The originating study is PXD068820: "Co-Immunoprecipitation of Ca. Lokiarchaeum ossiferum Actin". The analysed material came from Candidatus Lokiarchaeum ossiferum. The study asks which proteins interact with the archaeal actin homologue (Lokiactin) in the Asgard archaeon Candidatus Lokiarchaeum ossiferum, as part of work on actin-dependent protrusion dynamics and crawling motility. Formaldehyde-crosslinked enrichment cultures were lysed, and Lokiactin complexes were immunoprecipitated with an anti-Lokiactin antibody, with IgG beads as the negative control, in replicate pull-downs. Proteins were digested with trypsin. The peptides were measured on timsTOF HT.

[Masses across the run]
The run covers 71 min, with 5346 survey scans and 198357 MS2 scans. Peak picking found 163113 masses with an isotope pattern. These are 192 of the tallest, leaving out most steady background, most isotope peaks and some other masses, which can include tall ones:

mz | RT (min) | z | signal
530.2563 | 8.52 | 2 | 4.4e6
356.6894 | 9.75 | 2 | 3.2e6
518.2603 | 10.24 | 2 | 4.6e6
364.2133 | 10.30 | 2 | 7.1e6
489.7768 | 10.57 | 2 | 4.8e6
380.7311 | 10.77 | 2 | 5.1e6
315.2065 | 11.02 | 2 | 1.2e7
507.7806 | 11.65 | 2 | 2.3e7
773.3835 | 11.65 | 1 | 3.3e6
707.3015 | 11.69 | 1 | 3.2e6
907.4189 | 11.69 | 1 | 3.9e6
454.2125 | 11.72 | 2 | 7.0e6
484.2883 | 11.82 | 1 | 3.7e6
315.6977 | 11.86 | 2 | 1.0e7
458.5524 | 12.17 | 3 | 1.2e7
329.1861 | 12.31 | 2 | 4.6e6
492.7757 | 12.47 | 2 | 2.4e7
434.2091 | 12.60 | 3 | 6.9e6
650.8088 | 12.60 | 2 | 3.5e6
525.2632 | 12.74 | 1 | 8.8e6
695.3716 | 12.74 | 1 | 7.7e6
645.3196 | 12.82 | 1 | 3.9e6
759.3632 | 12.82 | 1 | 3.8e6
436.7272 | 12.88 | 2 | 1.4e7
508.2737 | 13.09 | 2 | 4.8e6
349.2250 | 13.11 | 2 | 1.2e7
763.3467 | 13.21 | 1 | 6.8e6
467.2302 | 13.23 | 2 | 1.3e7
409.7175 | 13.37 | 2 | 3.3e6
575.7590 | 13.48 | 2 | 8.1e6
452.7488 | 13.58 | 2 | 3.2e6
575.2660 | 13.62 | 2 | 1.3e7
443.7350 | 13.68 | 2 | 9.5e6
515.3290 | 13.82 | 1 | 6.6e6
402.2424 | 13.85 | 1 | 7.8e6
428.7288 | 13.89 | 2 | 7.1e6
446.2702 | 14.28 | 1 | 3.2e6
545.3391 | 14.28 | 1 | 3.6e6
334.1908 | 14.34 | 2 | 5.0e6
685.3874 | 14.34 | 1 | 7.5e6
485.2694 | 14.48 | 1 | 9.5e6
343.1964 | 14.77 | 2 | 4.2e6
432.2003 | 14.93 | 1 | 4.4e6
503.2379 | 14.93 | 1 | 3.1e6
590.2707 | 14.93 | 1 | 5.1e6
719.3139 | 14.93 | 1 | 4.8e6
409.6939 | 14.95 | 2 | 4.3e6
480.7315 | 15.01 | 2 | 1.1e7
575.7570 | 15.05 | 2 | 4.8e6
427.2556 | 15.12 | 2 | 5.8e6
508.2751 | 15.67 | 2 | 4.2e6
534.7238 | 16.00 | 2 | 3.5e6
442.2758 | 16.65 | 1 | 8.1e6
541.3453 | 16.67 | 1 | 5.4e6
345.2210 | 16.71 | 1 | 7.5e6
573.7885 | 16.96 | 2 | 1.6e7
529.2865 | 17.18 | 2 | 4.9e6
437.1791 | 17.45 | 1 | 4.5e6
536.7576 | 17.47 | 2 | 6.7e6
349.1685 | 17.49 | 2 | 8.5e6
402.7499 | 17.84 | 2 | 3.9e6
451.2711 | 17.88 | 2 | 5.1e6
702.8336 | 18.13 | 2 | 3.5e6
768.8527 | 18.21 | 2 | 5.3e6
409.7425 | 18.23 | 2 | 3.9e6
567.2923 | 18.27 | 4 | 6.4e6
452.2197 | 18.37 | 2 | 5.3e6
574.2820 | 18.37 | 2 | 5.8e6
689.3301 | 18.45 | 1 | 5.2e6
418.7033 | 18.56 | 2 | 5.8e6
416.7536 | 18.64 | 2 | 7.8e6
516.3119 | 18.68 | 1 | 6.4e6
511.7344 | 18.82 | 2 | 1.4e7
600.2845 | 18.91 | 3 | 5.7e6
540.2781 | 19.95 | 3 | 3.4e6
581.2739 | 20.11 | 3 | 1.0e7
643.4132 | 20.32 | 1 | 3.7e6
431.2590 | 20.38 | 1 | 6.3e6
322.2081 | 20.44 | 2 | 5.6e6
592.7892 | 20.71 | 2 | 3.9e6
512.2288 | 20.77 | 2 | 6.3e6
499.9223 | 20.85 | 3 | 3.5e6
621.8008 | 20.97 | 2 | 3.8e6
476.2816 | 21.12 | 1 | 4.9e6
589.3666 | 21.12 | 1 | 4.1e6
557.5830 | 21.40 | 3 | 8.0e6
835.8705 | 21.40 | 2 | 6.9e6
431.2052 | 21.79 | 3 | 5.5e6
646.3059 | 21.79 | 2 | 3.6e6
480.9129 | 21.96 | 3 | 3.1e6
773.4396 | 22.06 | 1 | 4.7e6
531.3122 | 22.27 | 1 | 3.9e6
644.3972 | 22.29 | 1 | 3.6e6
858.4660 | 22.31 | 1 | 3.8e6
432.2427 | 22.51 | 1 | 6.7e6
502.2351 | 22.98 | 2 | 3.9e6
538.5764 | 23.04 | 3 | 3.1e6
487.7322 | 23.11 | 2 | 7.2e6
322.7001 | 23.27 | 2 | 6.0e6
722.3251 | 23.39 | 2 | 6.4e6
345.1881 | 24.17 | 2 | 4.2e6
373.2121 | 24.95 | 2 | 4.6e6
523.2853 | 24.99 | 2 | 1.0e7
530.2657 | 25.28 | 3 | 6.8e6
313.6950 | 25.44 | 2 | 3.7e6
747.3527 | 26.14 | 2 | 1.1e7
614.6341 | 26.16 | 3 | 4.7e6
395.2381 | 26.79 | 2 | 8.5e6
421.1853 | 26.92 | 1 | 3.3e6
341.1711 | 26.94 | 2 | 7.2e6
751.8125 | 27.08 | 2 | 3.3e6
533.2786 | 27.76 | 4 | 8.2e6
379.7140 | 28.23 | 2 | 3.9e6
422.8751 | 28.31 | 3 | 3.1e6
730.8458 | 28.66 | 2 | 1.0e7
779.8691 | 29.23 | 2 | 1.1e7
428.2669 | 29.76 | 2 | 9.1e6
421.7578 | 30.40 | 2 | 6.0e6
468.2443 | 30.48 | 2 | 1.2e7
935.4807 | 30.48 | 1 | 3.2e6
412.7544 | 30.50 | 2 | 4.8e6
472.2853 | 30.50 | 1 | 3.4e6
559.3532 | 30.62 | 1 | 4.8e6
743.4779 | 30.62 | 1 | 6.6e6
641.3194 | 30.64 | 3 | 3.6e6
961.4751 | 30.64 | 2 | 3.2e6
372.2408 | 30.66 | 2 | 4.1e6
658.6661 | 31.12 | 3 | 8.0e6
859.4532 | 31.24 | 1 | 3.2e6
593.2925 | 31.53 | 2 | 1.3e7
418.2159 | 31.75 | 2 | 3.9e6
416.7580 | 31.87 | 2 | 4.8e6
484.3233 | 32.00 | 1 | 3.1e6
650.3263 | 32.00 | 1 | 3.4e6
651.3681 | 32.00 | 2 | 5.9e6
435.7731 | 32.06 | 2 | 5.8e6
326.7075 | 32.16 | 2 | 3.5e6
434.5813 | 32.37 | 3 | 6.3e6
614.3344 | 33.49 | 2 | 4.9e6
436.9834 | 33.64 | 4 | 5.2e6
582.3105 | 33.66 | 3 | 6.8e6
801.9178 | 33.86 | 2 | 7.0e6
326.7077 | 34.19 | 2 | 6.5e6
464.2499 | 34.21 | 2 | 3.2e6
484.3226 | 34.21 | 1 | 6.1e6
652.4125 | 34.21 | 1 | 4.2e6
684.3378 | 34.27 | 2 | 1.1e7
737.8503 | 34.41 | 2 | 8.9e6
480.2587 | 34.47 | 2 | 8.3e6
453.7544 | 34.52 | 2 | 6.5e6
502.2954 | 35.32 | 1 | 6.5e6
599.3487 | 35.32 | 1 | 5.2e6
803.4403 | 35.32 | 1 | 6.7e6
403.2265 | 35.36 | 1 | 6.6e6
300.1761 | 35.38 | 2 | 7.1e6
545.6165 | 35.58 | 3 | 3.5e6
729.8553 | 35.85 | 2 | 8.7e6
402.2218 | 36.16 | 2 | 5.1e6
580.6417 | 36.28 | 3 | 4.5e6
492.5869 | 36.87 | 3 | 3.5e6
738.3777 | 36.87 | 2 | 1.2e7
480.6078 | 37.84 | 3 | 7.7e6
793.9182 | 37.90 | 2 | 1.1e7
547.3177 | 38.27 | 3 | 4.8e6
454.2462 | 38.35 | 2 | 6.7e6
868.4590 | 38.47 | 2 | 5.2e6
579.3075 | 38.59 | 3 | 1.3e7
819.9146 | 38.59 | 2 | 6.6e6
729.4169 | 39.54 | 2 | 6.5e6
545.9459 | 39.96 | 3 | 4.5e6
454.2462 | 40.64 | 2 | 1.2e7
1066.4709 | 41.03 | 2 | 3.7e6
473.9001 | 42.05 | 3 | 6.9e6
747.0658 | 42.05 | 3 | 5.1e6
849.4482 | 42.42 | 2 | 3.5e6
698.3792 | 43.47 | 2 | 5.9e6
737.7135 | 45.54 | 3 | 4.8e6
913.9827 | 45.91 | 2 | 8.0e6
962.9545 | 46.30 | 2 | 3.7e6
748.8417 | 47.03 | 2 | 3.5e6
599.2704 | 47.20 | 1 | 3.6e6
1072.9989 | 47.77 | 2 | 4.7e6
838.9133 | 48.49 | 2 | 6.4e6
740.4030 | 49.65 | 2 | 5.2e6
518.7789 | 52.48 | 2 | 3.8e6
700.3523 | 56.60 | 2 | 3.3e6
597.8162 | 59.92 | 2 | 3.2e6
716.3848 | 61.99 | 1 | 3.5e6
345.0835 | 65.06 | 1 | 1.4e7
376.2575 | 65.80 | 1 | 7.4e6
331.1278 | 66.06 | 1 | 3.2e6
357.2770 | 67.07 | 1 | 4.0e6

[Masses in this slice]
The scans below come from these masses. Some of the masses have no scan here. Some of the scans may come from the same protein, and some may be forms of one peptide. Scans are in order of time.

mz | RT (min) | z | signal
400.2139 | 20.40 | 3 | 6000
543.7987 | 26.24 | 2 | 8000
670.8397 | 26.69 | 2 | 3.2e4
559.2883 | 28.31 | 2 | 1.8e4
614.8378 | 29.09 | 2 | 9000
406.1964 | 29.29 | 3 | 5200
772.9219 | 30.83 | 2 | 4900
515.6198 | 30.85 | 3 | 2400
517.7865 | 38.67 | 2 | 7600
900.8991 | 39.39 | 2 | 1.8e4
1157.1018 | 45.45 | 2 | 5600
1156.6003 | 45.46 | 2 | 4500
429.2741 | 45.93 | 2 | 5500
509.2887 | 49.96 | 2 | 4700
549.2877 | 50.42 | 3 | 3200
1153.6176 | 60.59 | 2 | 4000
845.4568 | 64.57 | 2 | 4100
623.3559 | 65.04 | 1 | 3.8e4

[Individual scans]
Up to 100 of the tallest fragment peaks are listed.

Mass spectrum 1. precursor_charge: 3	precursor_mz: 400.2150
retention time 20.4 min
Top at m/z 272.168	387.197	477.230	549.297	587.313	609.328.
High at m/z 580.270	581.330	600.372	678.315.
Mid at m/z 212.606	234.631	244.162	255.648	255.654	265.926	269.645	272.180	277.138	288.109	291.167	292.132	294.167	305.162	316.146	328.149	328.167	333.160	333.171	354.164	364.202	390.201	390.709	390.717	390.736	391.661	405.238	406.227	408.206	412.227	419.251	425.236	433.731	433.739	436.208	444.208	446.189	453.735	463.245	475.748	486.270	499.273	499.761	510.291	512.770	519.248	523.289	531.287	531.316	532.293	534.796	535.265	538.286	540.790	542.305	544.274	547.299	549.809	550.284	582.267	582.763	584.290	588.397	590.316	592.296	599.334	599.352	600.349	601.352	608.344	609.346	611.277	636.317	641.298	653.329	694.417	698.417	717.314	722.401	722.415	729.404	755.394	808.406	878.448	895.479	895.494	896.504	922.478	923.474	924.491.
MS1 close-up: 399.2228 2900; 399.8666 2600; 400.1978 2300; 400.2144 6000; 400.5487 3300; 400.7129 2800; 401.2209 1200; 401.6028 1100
Proposed peptide: HRPFALSGGEK
Certainty: secure
Marked peaks: 269.645 b(4) 2+; 277.138 b(2)-NH3; 294.167 b(2); 305.162 b(5) 2+; 316.146 y(3)-NH3; 333.171 y(3); 390.201 y(4); 433.739 b(8) 2+; 453.735 b(9)-NH3 2+; 477.230 y(5); 510.291 a(4); 531.287 y(10) 2+; 538.286 b(4); 581.330 a(5); 590.316 y(6); 592.296 b(5)-NH3; 609.328 b(5); 694.417 a(6); 722.415 b(6); 808.406 y(8); 895.494 a(9); 896.504 a(9) iso1; 923.474 b(9)

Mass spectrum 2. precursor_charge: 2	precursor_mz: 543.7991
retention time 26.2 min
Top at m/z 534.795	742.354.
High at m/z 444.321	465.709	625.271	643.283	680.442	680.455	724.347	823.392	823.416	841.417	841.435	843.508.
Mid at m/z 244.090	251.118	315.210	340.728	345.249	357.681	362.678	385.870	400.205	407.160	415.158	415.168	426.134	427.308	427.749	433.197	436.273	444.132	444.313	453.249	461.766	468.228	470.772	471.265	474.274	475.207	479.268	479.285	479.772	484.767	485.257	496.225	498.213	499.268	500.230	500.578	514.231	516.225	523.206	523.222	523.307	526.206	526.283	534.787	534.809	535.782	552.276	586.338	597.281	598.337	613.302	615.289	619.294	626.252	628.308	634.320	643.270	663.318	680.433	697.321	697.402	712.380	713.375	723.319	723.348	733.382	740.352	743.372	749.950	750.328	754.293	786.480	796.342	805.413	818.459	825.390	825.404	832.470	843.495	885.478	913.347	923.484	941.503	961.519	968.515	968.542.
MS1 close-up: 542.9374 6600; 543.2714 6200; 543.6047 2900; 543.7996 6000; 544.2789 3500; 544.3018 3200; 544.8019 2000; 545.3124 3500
Proposed peptide: ENYHVVVVK
Certainty: secure
Marked peaks: 244.090 b(2); 340.728 y(6) 2+; 345.249 y(3); 362.678 b(6)-H2O 2+; 407.160 b(3); 444.321 y(4); 470.772 y(8)-NH3 2+; 479.285 y(8) 2+; 499.268 internal-YHVV; 526.206 b(4)-H2O; 534.795 precursor-H2O 2+; 615.289 a(5); 625.271 b(5)-H2O; 626.252 b(5)-NH3; 643.283 b(5); 680.442 y(6); 724.347 b(6)-H2O; 742.354 b(6); 823.416 b(7)-H2O; 841.417 b(7); 843.508 y(7)

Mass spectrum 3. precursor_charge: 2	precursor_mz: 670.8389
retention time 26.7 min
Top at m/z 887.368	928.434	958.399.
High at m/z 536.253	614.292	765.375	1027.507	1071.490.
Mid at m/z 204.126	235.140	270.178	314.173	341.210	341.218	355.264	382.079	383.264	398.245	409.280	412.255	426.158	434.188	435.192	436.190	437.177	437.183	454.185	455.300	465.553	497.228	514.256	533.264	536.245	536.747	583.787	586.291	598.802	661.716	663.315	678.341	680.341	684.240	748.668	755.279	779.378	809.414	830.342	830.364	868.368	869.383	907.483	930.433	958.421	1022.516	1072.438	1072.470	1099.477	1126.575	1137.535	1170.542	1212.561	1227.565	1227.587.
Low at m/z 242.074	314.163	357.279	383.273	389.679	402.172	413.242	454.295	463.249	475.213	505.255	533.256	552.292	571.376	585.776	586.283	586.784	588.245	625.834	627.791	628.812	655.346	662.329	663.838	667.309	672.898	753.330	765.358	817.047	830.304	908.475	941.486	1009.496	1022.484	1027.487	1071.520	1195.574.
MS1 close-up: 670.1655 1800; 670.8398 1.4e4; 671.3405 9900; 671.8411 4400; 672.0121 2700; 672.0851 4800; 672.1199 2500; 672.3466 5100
Proposed peptide: DVVVYSGGTTSAGK
Certainty: secure
Marked peaks: 314.173 b(3); 413.242 b(4); 463.249 y(5); 505.255 y(11)-H2O 2+; 514.256 y(11) 2+; 662.329 precursor-NH3 2+; 678.341 y(8); 765.375 y(9); 928.434 y(10); 1009.496 y(11)-H2O; 1027.507 y(11); 1126.575 y(12); 1137.535 b(12)

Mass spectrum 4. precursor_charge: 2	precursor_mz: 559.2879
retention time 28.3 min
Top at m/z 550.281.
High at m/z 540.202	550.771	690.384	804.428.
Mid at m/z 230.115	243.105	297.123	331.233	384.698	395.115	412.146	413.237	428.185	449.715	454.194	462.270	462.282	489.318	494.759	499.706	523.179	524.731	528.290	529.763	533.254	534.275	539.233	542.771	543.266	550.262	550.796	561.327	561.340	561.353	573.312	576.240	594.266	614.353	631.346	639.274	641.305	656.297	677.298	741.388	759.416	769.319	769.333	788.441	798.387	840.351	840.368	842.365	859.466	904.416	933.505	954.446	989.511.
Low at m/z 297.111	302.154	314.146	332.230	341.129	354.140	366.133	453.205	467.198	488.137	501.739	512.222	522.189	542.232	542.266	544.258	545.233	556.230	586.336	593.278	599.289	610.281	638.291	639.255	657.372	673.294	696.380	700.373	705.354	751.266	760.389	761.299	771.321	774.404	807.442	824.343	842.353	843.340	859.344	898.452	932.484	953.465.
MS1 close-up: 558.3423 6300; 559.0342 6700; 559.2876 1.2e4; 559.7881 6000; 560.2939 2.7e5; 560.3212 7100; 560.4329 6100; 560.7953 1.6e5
Proposed peptide: QGQNEVMALK
Certainty: secure
Marked peaks: 297.123 b(3)-NH3; 302.154 internal-VMA; 314.146 b(3); 331.233 y(3); 428.185 b(4); 462.270 y(4); 540.202 b(5)-NH3; 550.281 precursor-H2O 2+; 550.771 precursor-NH3 2+; 561.340 y(5); 638.291 b(6)-H2O; 639.274 b(6)-NH3; 656.297 b(6); 690.384 y(6); 769.333 b(7)-H2O; 804.428 y(7); 840.368 b(8)-H2O; 932.484 y(8); 989.511 y(9)

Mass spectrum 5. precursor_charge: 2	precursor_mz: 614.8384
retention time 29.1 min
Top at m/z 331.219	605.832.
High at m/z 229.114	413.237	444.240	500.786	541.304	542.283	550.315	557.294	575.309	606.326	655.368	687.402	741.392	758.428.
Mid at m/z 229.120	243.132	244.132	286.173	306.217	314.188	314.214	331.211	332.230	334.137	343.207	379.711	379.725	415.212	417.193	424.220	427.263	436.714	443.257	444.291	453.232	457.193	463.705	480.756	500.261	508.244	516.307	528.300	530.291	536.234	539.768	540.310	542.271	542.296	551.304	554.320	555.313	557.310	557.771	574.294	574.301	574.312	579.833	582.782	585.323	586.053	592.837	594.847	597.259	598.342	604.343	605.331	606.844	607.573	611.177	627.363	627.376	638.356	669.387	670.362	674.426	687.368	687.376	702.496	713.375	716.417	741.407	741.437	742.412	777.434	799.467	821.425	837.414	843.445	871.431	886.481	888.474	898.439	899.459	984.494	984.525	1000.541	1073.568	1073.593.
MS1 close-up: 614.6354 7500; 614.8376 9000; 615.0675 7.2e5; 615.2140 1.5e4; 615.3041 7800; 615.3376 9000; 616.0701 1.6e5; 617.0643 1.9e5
Proposed peptide: EVLEAIGADRR
Certainty: secure
Marked peaks: 229.120 b(2); 314.188 y(2)-NH3; 314.214 a(3); 331.219 y(2); 379.711 y(7) 2+; 444.240 y(8) 2+; 453.232 b(4)-H2O; 500.261 y(4)-NH3; 500.786 y(9) 2+; 541.304 y(10)-H2O 2+; 542.283 b(5); 550.315 y(10) 2+; 574.301 y(5); 605.832 precursor-H2O 2+; 606.326 precursor-NH3 2+; 627.376 a(6); 655.368 b(6); 669.387 y(6)-H2O; 670.362 y(6)-NH3; 687.402 y(6); 741.407 y(7)-NH3; 758.428 y(7); 898.439 b(9); 1000.541 y(9)

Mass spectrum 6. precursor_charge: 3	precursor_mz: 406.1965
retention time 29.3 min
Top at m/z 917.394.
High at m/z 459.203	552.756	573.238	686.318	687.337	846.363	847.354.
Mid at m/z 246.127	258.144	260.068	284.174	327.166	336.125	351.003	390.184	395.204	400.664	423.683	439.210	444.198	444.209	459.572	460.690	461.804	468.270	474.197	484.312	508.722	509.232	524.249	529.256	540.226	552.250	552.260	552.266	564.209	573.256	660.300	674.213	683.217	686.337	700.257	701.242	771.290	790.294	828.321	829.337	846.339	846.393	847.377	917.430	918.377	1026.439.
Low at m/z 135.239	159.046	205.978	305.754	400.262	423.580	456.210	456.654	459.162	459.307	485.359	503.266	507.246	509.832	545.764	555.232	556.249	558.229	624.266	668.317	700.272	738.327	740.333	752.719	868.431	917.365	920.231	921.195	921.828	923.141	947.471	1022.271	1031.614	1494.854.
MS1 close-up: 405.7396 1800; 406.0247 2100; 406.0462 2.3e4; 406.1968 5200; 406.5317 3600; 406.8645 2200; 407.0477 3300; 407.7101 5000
Proposed peptide: ISVAC(+57.02)LEC(+57.02)HK
Certainty: secure
Marked peaks: 258.144 internal-SVA; 284.174 y(2); 423.683 y(6) 2+; 444.198 y(3); 459.203 y(7) 2+; 540.226 internal-LEC(+57.02)H; 552.250 y(9) 2+; 555.232 y(4)-H2O; 573.238 y(4); 668.317 y(5)-H2O; 686.337 y(5); 829.337 y(6)-NH3; 846.363 y(6); 917.394 y(7)

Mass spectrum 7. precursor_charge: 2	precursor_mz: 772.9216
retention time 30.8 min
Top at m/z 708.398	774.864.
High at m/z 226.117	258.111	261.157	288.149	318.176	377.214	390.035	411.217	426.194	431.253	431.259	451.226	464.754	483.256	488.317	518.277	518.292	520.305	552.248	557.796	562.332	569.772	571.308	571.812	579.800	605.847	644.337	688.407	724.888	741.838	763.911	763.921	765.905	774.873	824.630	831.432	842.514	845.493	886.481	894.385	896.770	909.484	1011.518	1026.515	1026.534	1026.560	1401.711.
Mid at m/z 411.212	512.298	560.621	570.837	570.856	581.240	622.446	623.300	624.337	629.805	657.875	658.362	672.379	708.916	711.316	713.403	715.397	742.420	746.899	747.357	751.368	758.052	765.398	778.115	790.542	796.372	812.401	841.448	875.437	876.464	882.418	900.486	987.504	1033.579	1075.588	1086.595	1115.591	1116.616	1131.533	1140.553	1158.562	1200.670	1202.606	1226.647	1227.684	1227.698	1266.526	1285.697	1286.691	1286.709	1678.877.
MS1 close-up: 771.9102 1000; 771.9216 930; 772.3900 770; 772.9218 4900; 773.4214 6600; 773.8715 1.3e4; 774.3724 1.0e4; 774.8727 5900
Proposed peptide: ERNIGVSTAVSIGNK
Certainty: probable
Marked peaks: 261.157 y(2); 318.176 y(3); 431.259 y(4); 464.754 b(9) 2+; 518.292 y(5); 557.796 b(11) 2+; 688.407 y(7); 708.398 y(14) 2+; 763.921 precursor-H2O 2+; 876.464 y(9); 1227.684 b(12)

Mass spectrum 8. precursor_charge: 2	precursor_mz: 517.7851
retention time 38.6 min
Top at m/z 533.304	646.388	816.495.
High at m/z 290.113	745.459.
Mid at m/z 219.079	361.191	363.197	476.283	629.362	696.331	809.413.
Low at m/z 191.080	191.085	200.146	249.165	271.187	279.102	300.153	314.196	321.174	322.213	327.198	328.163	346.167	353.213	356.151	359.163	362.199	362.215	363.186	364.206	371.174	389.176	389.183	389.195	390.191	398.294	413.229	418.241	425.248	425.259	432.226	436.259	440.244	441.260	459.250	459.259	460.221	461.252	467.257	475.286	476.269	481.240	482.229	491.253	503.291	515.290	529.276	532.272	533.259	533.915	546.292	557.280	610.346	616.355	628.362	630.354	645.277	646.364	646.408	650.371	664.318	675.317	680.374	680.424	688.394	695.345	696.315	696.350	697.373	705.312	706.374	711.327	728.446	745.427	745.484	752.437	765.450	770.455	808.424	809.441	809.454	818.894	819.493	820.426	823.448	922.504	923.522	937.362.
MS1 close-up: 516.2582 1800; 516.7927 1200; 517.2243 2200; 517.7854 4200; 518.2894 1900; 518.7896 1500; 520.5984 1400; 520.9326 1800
Proposed peptide: SMAVIGLSTR
Certainty: secure
Marked peaks: 191.085 a(2); 219.079 b(2); 290.113 b(3); 346.167 y(3)-NH3; 361.191 a(4); 363.197 y(3); 371.174 b(4)-H2O; 389.183 b(4); 459.259 y(4)-NH3; 476.283 y(4); 515.290 y(5)-H2O; 533.304 y(5); 629.362 y(6)-NH3; 646.388 y(6); 745.459 y(7); 816.495 y(8)

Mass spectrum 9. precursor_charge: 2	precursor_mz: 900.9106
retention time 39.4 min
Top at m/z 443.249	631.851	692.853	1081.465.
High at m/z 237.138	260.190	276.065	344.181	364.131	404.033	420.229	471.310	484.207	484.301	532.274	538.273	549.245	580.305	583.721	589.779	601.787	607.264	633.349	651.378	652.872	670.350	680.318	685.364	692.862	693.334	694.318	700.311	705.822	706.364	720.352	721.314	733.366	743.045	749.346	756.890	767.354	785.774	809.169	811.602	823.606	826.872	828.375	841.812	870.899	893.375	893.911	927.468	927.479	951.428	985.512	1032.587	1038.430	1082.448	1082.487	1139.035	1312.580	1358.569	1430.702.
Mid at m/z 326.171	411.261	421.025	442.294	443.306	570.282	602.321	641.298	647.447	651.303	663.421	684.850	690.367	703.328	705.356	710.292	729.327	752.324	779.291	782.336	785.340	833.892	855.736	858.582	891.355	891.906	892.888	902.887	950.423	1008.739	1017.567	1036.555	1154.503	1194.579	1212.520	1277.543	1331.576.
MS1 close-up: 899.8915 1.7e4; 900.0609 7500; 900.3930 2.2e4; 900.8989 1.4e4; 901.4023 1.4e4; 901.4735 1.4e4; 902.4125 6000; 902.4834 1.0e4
Proposed peptide: ITEVNYMNSAEEC(+57.02)IK
Certainty: probable
Marked peaks: 326.171 b(3)-H2O; 344.181 b(3); 420.229 y(3); 443.249 b(4); 703.328 b(6)-NH3; 720.352 b(6); 729.327 y(12) 2+; 749.346 y(6); 891.906 precursor-H2O 2+; 950.423 y(8); 1081.465 y(9); 1358.569 y(11)

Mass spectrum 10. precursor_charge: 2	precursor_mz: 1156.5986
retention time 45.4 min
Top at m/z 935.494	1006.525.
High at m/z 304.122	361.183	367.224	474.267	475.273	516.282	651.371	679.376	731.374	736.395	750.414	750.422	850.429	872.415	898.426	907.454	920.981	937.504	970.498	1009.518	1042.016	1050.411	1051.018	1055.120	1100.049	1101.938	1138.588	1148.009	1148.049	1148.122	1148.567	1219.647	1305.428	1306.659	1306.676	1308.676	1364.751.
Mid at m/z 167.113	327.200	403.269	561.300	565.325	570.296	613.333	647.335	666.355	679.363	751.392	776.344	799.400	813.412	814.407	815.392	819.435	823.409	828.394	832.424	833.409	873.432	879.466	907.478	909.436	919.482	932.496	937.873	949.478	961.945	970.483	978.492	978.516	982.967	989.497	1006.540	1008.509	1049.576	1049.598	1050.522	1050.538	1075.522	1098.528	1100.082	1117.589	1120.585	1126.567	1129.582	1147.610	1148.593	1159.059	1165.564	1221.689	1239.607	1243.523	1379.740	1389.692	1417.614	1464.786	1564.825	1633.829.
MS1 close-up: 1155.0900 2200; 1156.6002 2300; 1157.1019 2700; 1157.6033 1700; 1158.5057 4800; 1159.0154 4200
Proposed peptide: IVNFSSTTGVSGNIGQANYAIAK
Certainty: secure
Marked peaks: 327.200 b(3); 474.267 b(4); 561.300 b(5); 565.325 y(5); 679.376 y(6); 731.374 b(7)-H2O; 750.414 y(7); 832.424 b(8)-H2O; 833.409 b(8)-NH3; 850.429 b(8); 907.454 b(9); 935.494 y(9); 989.497 b(10)-NH3; 1006.525 b(10); 1042.016 y(21)-NH3 2+; 1050.522 y(21) 2+; 1051.018 y(21) 2+ iso1; 1075.522 b(11)-H2O; 1100.049 y(22) 2+; 1147.610 precursor-H2O 2+; 1148.122 precursor-H2O 2+ iso1; 1219.647 y(12); 1306.676 y(13); 1633.829 b(17)

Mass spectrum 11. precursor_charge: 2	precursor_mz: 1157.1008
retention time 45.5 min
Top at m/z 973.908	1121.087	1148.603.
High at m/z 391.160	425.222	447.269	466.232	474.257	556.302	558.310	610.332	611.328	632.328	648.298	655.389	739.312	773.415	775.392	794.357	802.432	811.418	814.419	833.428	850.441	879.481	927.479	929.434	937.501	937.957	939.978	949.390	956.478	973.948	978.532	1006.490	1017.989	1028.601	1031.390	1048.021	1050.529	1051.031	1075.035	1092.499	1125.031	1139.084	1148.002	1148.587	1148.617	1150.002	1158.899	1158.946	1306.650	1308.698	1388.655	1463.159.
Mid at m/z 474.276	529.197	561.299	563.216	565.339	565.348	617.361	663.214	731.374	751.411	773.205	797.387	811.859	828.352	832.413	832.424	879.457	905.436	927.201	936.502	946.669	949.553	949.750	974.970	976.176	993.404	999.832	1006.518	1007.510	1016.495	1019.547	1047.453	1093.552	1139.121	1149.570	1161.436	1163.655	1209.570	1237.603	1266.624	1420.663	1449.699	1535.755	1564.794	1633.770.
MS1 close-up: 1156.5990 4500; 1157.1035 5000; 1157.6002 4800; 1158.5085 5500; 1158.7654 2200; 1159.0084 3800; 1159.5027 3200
Proposed peptide: IVNFSSTTGVSGNIGQAN(+0.98)YAIAK
Certainty: uncertain
Close rivals: IVNFSSTTGVSGNIGQ(+0.98)ANYAIAK, outside chance
Too few site-determining ions to place the modification firmly.
Marked peaks, assuming the first: 474.276 b(4); 561.299 b(5); 565.339 y(5); 731.374 b(7)-H2O; 751.411 y(7); 832.424 b(8)-H2O; 833.428 y(17) 2+; 850.441 b(8); 879.457 y(8); 978.532 a(10); 1006.518 b(10); 1051.031 y(21) 2+; 1093.552 b(11); 1148.587 precursor-NH3 2+; 1564.794 y(16)

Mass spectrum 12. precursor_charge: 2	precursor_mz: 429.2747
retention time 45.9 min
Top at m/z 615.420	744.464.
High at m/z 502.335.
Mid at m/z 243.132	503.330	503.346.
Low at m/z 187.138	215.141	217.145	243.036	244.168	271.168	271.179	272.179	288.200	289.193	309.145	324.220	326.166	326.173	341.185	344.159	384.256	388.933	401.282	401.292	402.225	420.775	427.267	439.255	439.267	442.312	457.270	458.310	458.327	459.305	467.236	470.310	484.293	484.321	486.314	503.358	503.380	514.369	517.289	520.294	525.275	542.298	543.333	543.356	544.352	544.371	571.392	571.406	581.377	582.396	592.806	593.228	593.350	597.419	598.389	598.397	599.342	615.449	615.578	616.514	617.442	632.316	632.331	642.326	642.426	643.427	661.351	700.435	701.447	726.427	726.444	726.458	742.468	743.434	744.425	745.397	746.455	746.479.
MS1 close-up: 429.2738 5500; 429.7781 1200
Proposed peptide: IEITIIR
Certainty: probable
Marked peaks: 215.141 a(2); 243.132 b(2); 271.179 y(2)-NH3; 288.200 y(2); 384.256 y(3)-NH3; 401.282 y(3); 439.255 b(4)-H2O; 457.270 b(4); 484.321 y(4)-H2O; 502.335 y(4); 597.419 y(5)-H2O; 598.389 y(5)-NH3; 615.420 y(5); 726.458 y(6)-H2O; 744.464 y(6)

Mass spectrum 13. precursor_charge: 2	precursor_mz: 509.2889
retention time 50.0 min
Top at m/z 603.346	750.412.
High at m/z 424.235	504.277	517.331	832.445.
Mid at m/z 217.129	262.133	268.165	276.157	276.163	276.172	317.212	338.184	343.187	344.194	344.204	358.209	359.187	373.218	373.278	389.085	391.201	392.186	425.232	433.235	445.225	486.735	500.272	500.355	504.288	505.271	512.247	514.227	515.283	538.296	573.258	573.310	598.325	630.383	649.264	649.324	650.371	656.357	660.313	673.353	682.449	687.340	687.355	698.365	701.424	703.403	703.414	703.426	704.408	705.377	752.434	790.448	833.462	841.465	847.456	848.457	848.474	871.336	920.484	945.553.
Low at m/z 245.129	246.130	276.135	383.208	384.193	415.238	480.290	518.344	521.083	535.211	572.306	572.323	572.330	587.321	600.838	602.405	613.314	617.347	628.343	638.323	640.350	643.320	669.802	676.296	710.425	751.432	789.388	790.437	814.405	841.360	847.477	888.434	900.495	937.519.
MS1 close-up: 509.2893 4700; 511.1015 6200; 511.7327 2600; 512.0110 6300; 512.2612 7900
Proposed peptide: GLPFVLDTR
Certainty: secure
Marked peaks: 268.165 b(3); 276.163 y(2); 344.194 internal-PFV; 391.201 y(3); 415.238 b(4); 424.235 y(7) 2+; 504.277 y(4); 572.306 internal-PFVLD; 603.346 y(5); 673.353 internal-PFVLDT; 750.412 y(6); 847.477 y(7)

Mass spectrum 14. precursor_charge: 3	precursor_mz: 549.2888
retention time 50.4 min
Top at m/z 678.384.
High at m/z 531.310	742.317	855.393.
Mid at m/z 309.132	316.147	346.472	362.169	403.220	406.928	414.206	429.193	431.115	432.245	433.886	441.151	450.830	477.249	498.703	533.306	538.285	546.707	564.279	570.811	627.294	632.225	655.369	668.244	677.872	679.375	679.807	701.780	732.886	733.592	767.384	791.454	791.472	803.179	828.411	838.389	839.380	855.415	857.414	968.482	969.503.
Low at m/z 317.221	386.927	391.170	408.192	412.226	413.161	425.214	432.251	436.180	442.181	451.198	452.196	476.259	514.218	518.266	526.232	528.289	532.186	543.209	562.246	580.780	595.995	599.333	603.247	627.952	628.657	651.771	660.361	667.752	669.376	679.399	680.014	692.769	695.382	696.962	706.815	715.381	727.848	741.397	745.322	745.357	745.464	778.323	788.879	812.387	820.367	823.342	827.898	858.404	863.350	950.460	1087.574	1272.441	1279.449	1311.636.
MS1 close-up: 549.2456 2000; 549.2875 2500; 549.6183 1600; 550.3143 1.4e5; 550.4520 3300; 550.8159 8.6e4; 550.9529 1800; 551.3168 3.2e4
Proposed peptide: YQHPTDILFVDIGK
Certainty: secure
Marked peaks: 317.221 y(3); 362.169 internal-FVD; 429.193 b(3); 432.245 y(4); 526.232 b(4); 531.310 y(5); 627.294 b(5); 660.361 y(6)-H2O; 677.872 y(12) 2+; 678.384 y(6); 732.886 y(13)-H2O 2+; 742.317 b(6); 791.472 y(7); 838.389 b(7)-NH3; 855.393 b(7); 950.460 b(8)-H2O; 968.482 b(8); 1311.636 b(11)-H2O

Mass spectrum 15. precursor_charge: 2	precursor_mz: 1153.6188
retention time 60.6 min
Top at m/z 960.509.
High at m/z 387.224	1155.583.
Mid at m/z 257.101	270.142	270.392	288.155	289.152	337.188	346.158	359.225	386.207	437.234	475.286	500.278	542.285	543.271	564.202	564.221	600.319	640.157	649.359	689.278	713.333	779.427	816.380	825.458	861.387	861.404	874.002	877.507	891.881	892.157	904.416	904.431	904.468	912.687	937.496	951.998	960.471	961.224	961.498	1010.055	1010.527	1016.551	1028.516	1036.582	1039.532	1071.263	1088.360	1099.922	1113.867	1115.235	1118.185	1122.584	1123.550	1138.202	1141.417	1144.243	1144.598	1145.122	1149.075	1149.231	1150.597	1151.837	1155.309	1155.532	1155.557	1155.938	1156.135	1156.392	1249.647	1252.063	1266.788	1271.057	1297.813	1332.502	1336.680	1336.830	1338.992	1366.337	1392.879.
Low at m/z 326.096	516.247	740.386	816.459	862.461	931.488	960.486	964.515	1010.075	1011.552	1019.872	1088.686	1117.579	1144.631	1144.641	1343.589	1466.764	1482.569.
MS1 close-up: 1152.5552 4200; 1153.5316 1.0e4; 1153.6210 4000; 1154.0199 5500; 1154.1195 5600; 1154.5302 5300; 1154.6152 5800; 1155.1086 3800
Proposed peptide: STVVPGTSLNTVNVLLEQYSGK
Certainty: uncertain
Marked peaks: 270.142 b(3)-H2O; 288.155 b(3); 387.224 b(4); 937.496 y(8); 951.998 y(18)-NH3 2+; 960.509 y(18) 2+; 1010.055 y(19) 2+; 1036.582 y(9); 1039.532 b(11)-H2O; 1144.598 precursor-H2O 2+; 1145.122 precursor-NH3 2+; 1150.597 y(10)

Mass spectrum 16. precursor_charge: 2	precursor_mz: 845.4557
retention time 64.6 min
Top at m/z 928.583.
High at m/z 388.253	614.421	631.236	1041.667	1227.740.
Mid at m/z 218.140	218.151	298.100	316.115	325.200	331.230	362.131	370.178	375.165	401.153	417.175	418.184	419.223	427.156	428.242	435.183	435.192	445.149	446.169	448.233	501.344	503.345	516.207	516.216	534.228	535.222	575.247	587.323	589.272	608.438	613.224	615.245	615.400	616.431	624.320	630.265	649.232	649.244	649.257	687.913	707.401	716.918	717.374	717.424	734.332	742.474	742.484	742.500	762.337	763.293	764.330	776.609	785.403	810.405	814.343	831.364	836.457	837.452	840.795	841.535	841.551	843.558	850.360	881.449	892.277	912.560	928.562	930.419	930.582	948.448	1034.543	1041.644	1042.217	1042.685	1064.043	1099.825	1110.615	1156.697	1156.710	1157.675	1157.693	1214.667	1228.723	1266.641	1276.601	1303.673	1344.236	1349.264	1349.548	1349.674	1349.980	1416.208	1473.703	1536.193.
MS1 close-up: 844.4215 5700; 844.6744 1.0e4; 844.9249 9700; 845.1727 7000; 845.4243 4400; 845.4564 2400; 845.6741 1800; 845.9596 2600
Proposed peptide: EEGFADLSVQILGIAK
Certainty: secure
Marked peaks: 218.151 y(2); 298.100 b(3)-H2O; 316.115 b(3); 331.230 y(3); 388.253 y(4); 501.344 y(5); 516.207 b(5)-H2O; 534.228 b(5); 614.421 y(6); 631.236 b(6)-H2O; 649.244 b(6); 687.913 y(13) 2+; 707.401 y(14)-H2O 2+; 742.484 y(7); 762.337 b(7); 831.364 b(8)-H2O; 836.457 precursor-H2O 2+; 841.551 y(8); 928.583 y(9); 930.419 b(9)-H2O; 948.448 b(9); 1041.667 y(10); 1156.697 y(11); 1227.740 y(12)

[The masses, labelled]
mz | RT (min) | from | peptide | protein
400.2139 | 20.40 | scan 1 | HRPFALSGGEK | Vitamin B12 import ATP-binding protein BtuD (A0ABY6HMN1)
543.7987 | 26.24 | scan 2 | ENYHVVVVK | UDP-glucose 6-dehydrogenase (A0ABY6HWD6)
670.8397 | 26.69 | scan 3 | DVVVYSGGTTSAGK | Acetate--CoA ligase [ADP-forming] II subunit alpha (A0ABY6HWH2)
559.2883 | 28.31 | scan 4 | QGQNEVMALK | Vitamin B12 import ATP-binding protein BtuD (A0ABY6HMN1)
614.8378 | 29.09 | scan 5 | EVLEAIGADRR | UDP-glucose 6-dehydrogenase (A0ABY6HWD6)
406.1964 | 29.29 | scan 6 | ISVAC(+57.02)LEC(+57.02)HK | Vitamin B12 import ATP-binding protein BtuD (A0ABY6HMN1)
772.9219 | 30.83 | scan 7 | ERNIGVSTAVSIGNK | Acetate--CoA ligase [ADP-forming] II subunit alpha (A0ABY6HWH2)
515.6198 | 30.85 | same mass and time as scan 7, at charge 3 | ERNIGVSTAVSIGNK | Acetate--CoA ligase [ADP-forming] II subunit alpha (A0ABY6HWH2)
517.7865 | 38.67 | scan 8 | SMAVIGLSTR | Acetate--CoA ligase [ADP-forming] II subunit alpha (A0ABY6HWH2)
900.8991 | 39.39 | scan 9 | ITEVNYMNSAEEC(+57.02)IK | UDP-glucose 6-dehydrogenase (A0ABY6HWD6)
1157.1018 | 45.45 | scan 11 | IVNFSSTTGVSGNIGQAN(+0.98)YAIAK (only a guess) | L-rhamnose 1-dehydrogenase (NADP(+)) (A0ABY6HRK1), if the peptide is right
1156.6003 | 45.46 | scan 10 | IVNFSSTTGVSGNIGQANYAIAK | L-rhamnose 1-dehydrogenase (NADP(+)) (A0ABY6HRK1)
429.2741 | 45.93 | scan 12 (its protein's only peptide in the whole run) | IEITIIR | Phosphoglycerate mutase GpmB (A0ABY6HXS1) (rests on one peptide)
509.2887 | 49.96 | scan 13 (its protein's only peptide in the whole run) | GLPFVLDTR | Iron-sulfur cluster carrier protein (A0ABY6HQ12) (rests on one peptide)
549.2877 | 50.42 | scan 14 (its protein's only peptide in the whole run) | YQHPTDILFVDIGK | Uncharacterized protein (A0ABY6HR91) (rests on one peptide)
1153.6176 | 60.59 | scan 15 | STVVPGTSLNTVNVLLEQYSGK (uncertain) | UDP-glucose 6-dehydrogenase (A0ABY6HWD6), if the peptide is right
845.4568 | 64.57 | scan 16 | EEGFADLSVQILGIAK | Ferritin-like diiron domain-containing protein (A0ABY6HTK6)
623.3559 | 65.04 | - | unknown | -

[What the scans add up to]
- Scans 1, 4 and 6: 3 peptides of Vitamin B12 import ATP-binding protein BtuD (NEF87_000119, A0ABY6HMN1). These scans cover residues 29-38, 153-163 and 319-328 of its 347 residues.
- Scans 2, 5 and 9: 3 peptides of UDP-glucose 6-dehydrogenase (NEF87_004130, A0ABY6HWD6). These scans cover residues 114-122, 241-251 and 372-386 of its 435 residues. Scan 15 may belong here too.
- Scans 3, 7 and 8: 3 peptides of Acetate--CoA ligase [ADP-forming] II subunit alpha (NEF87_004163, A0ABY6HWH2). These scans cover residues 19-28, 186-200 and 246-259 of its 487 residues.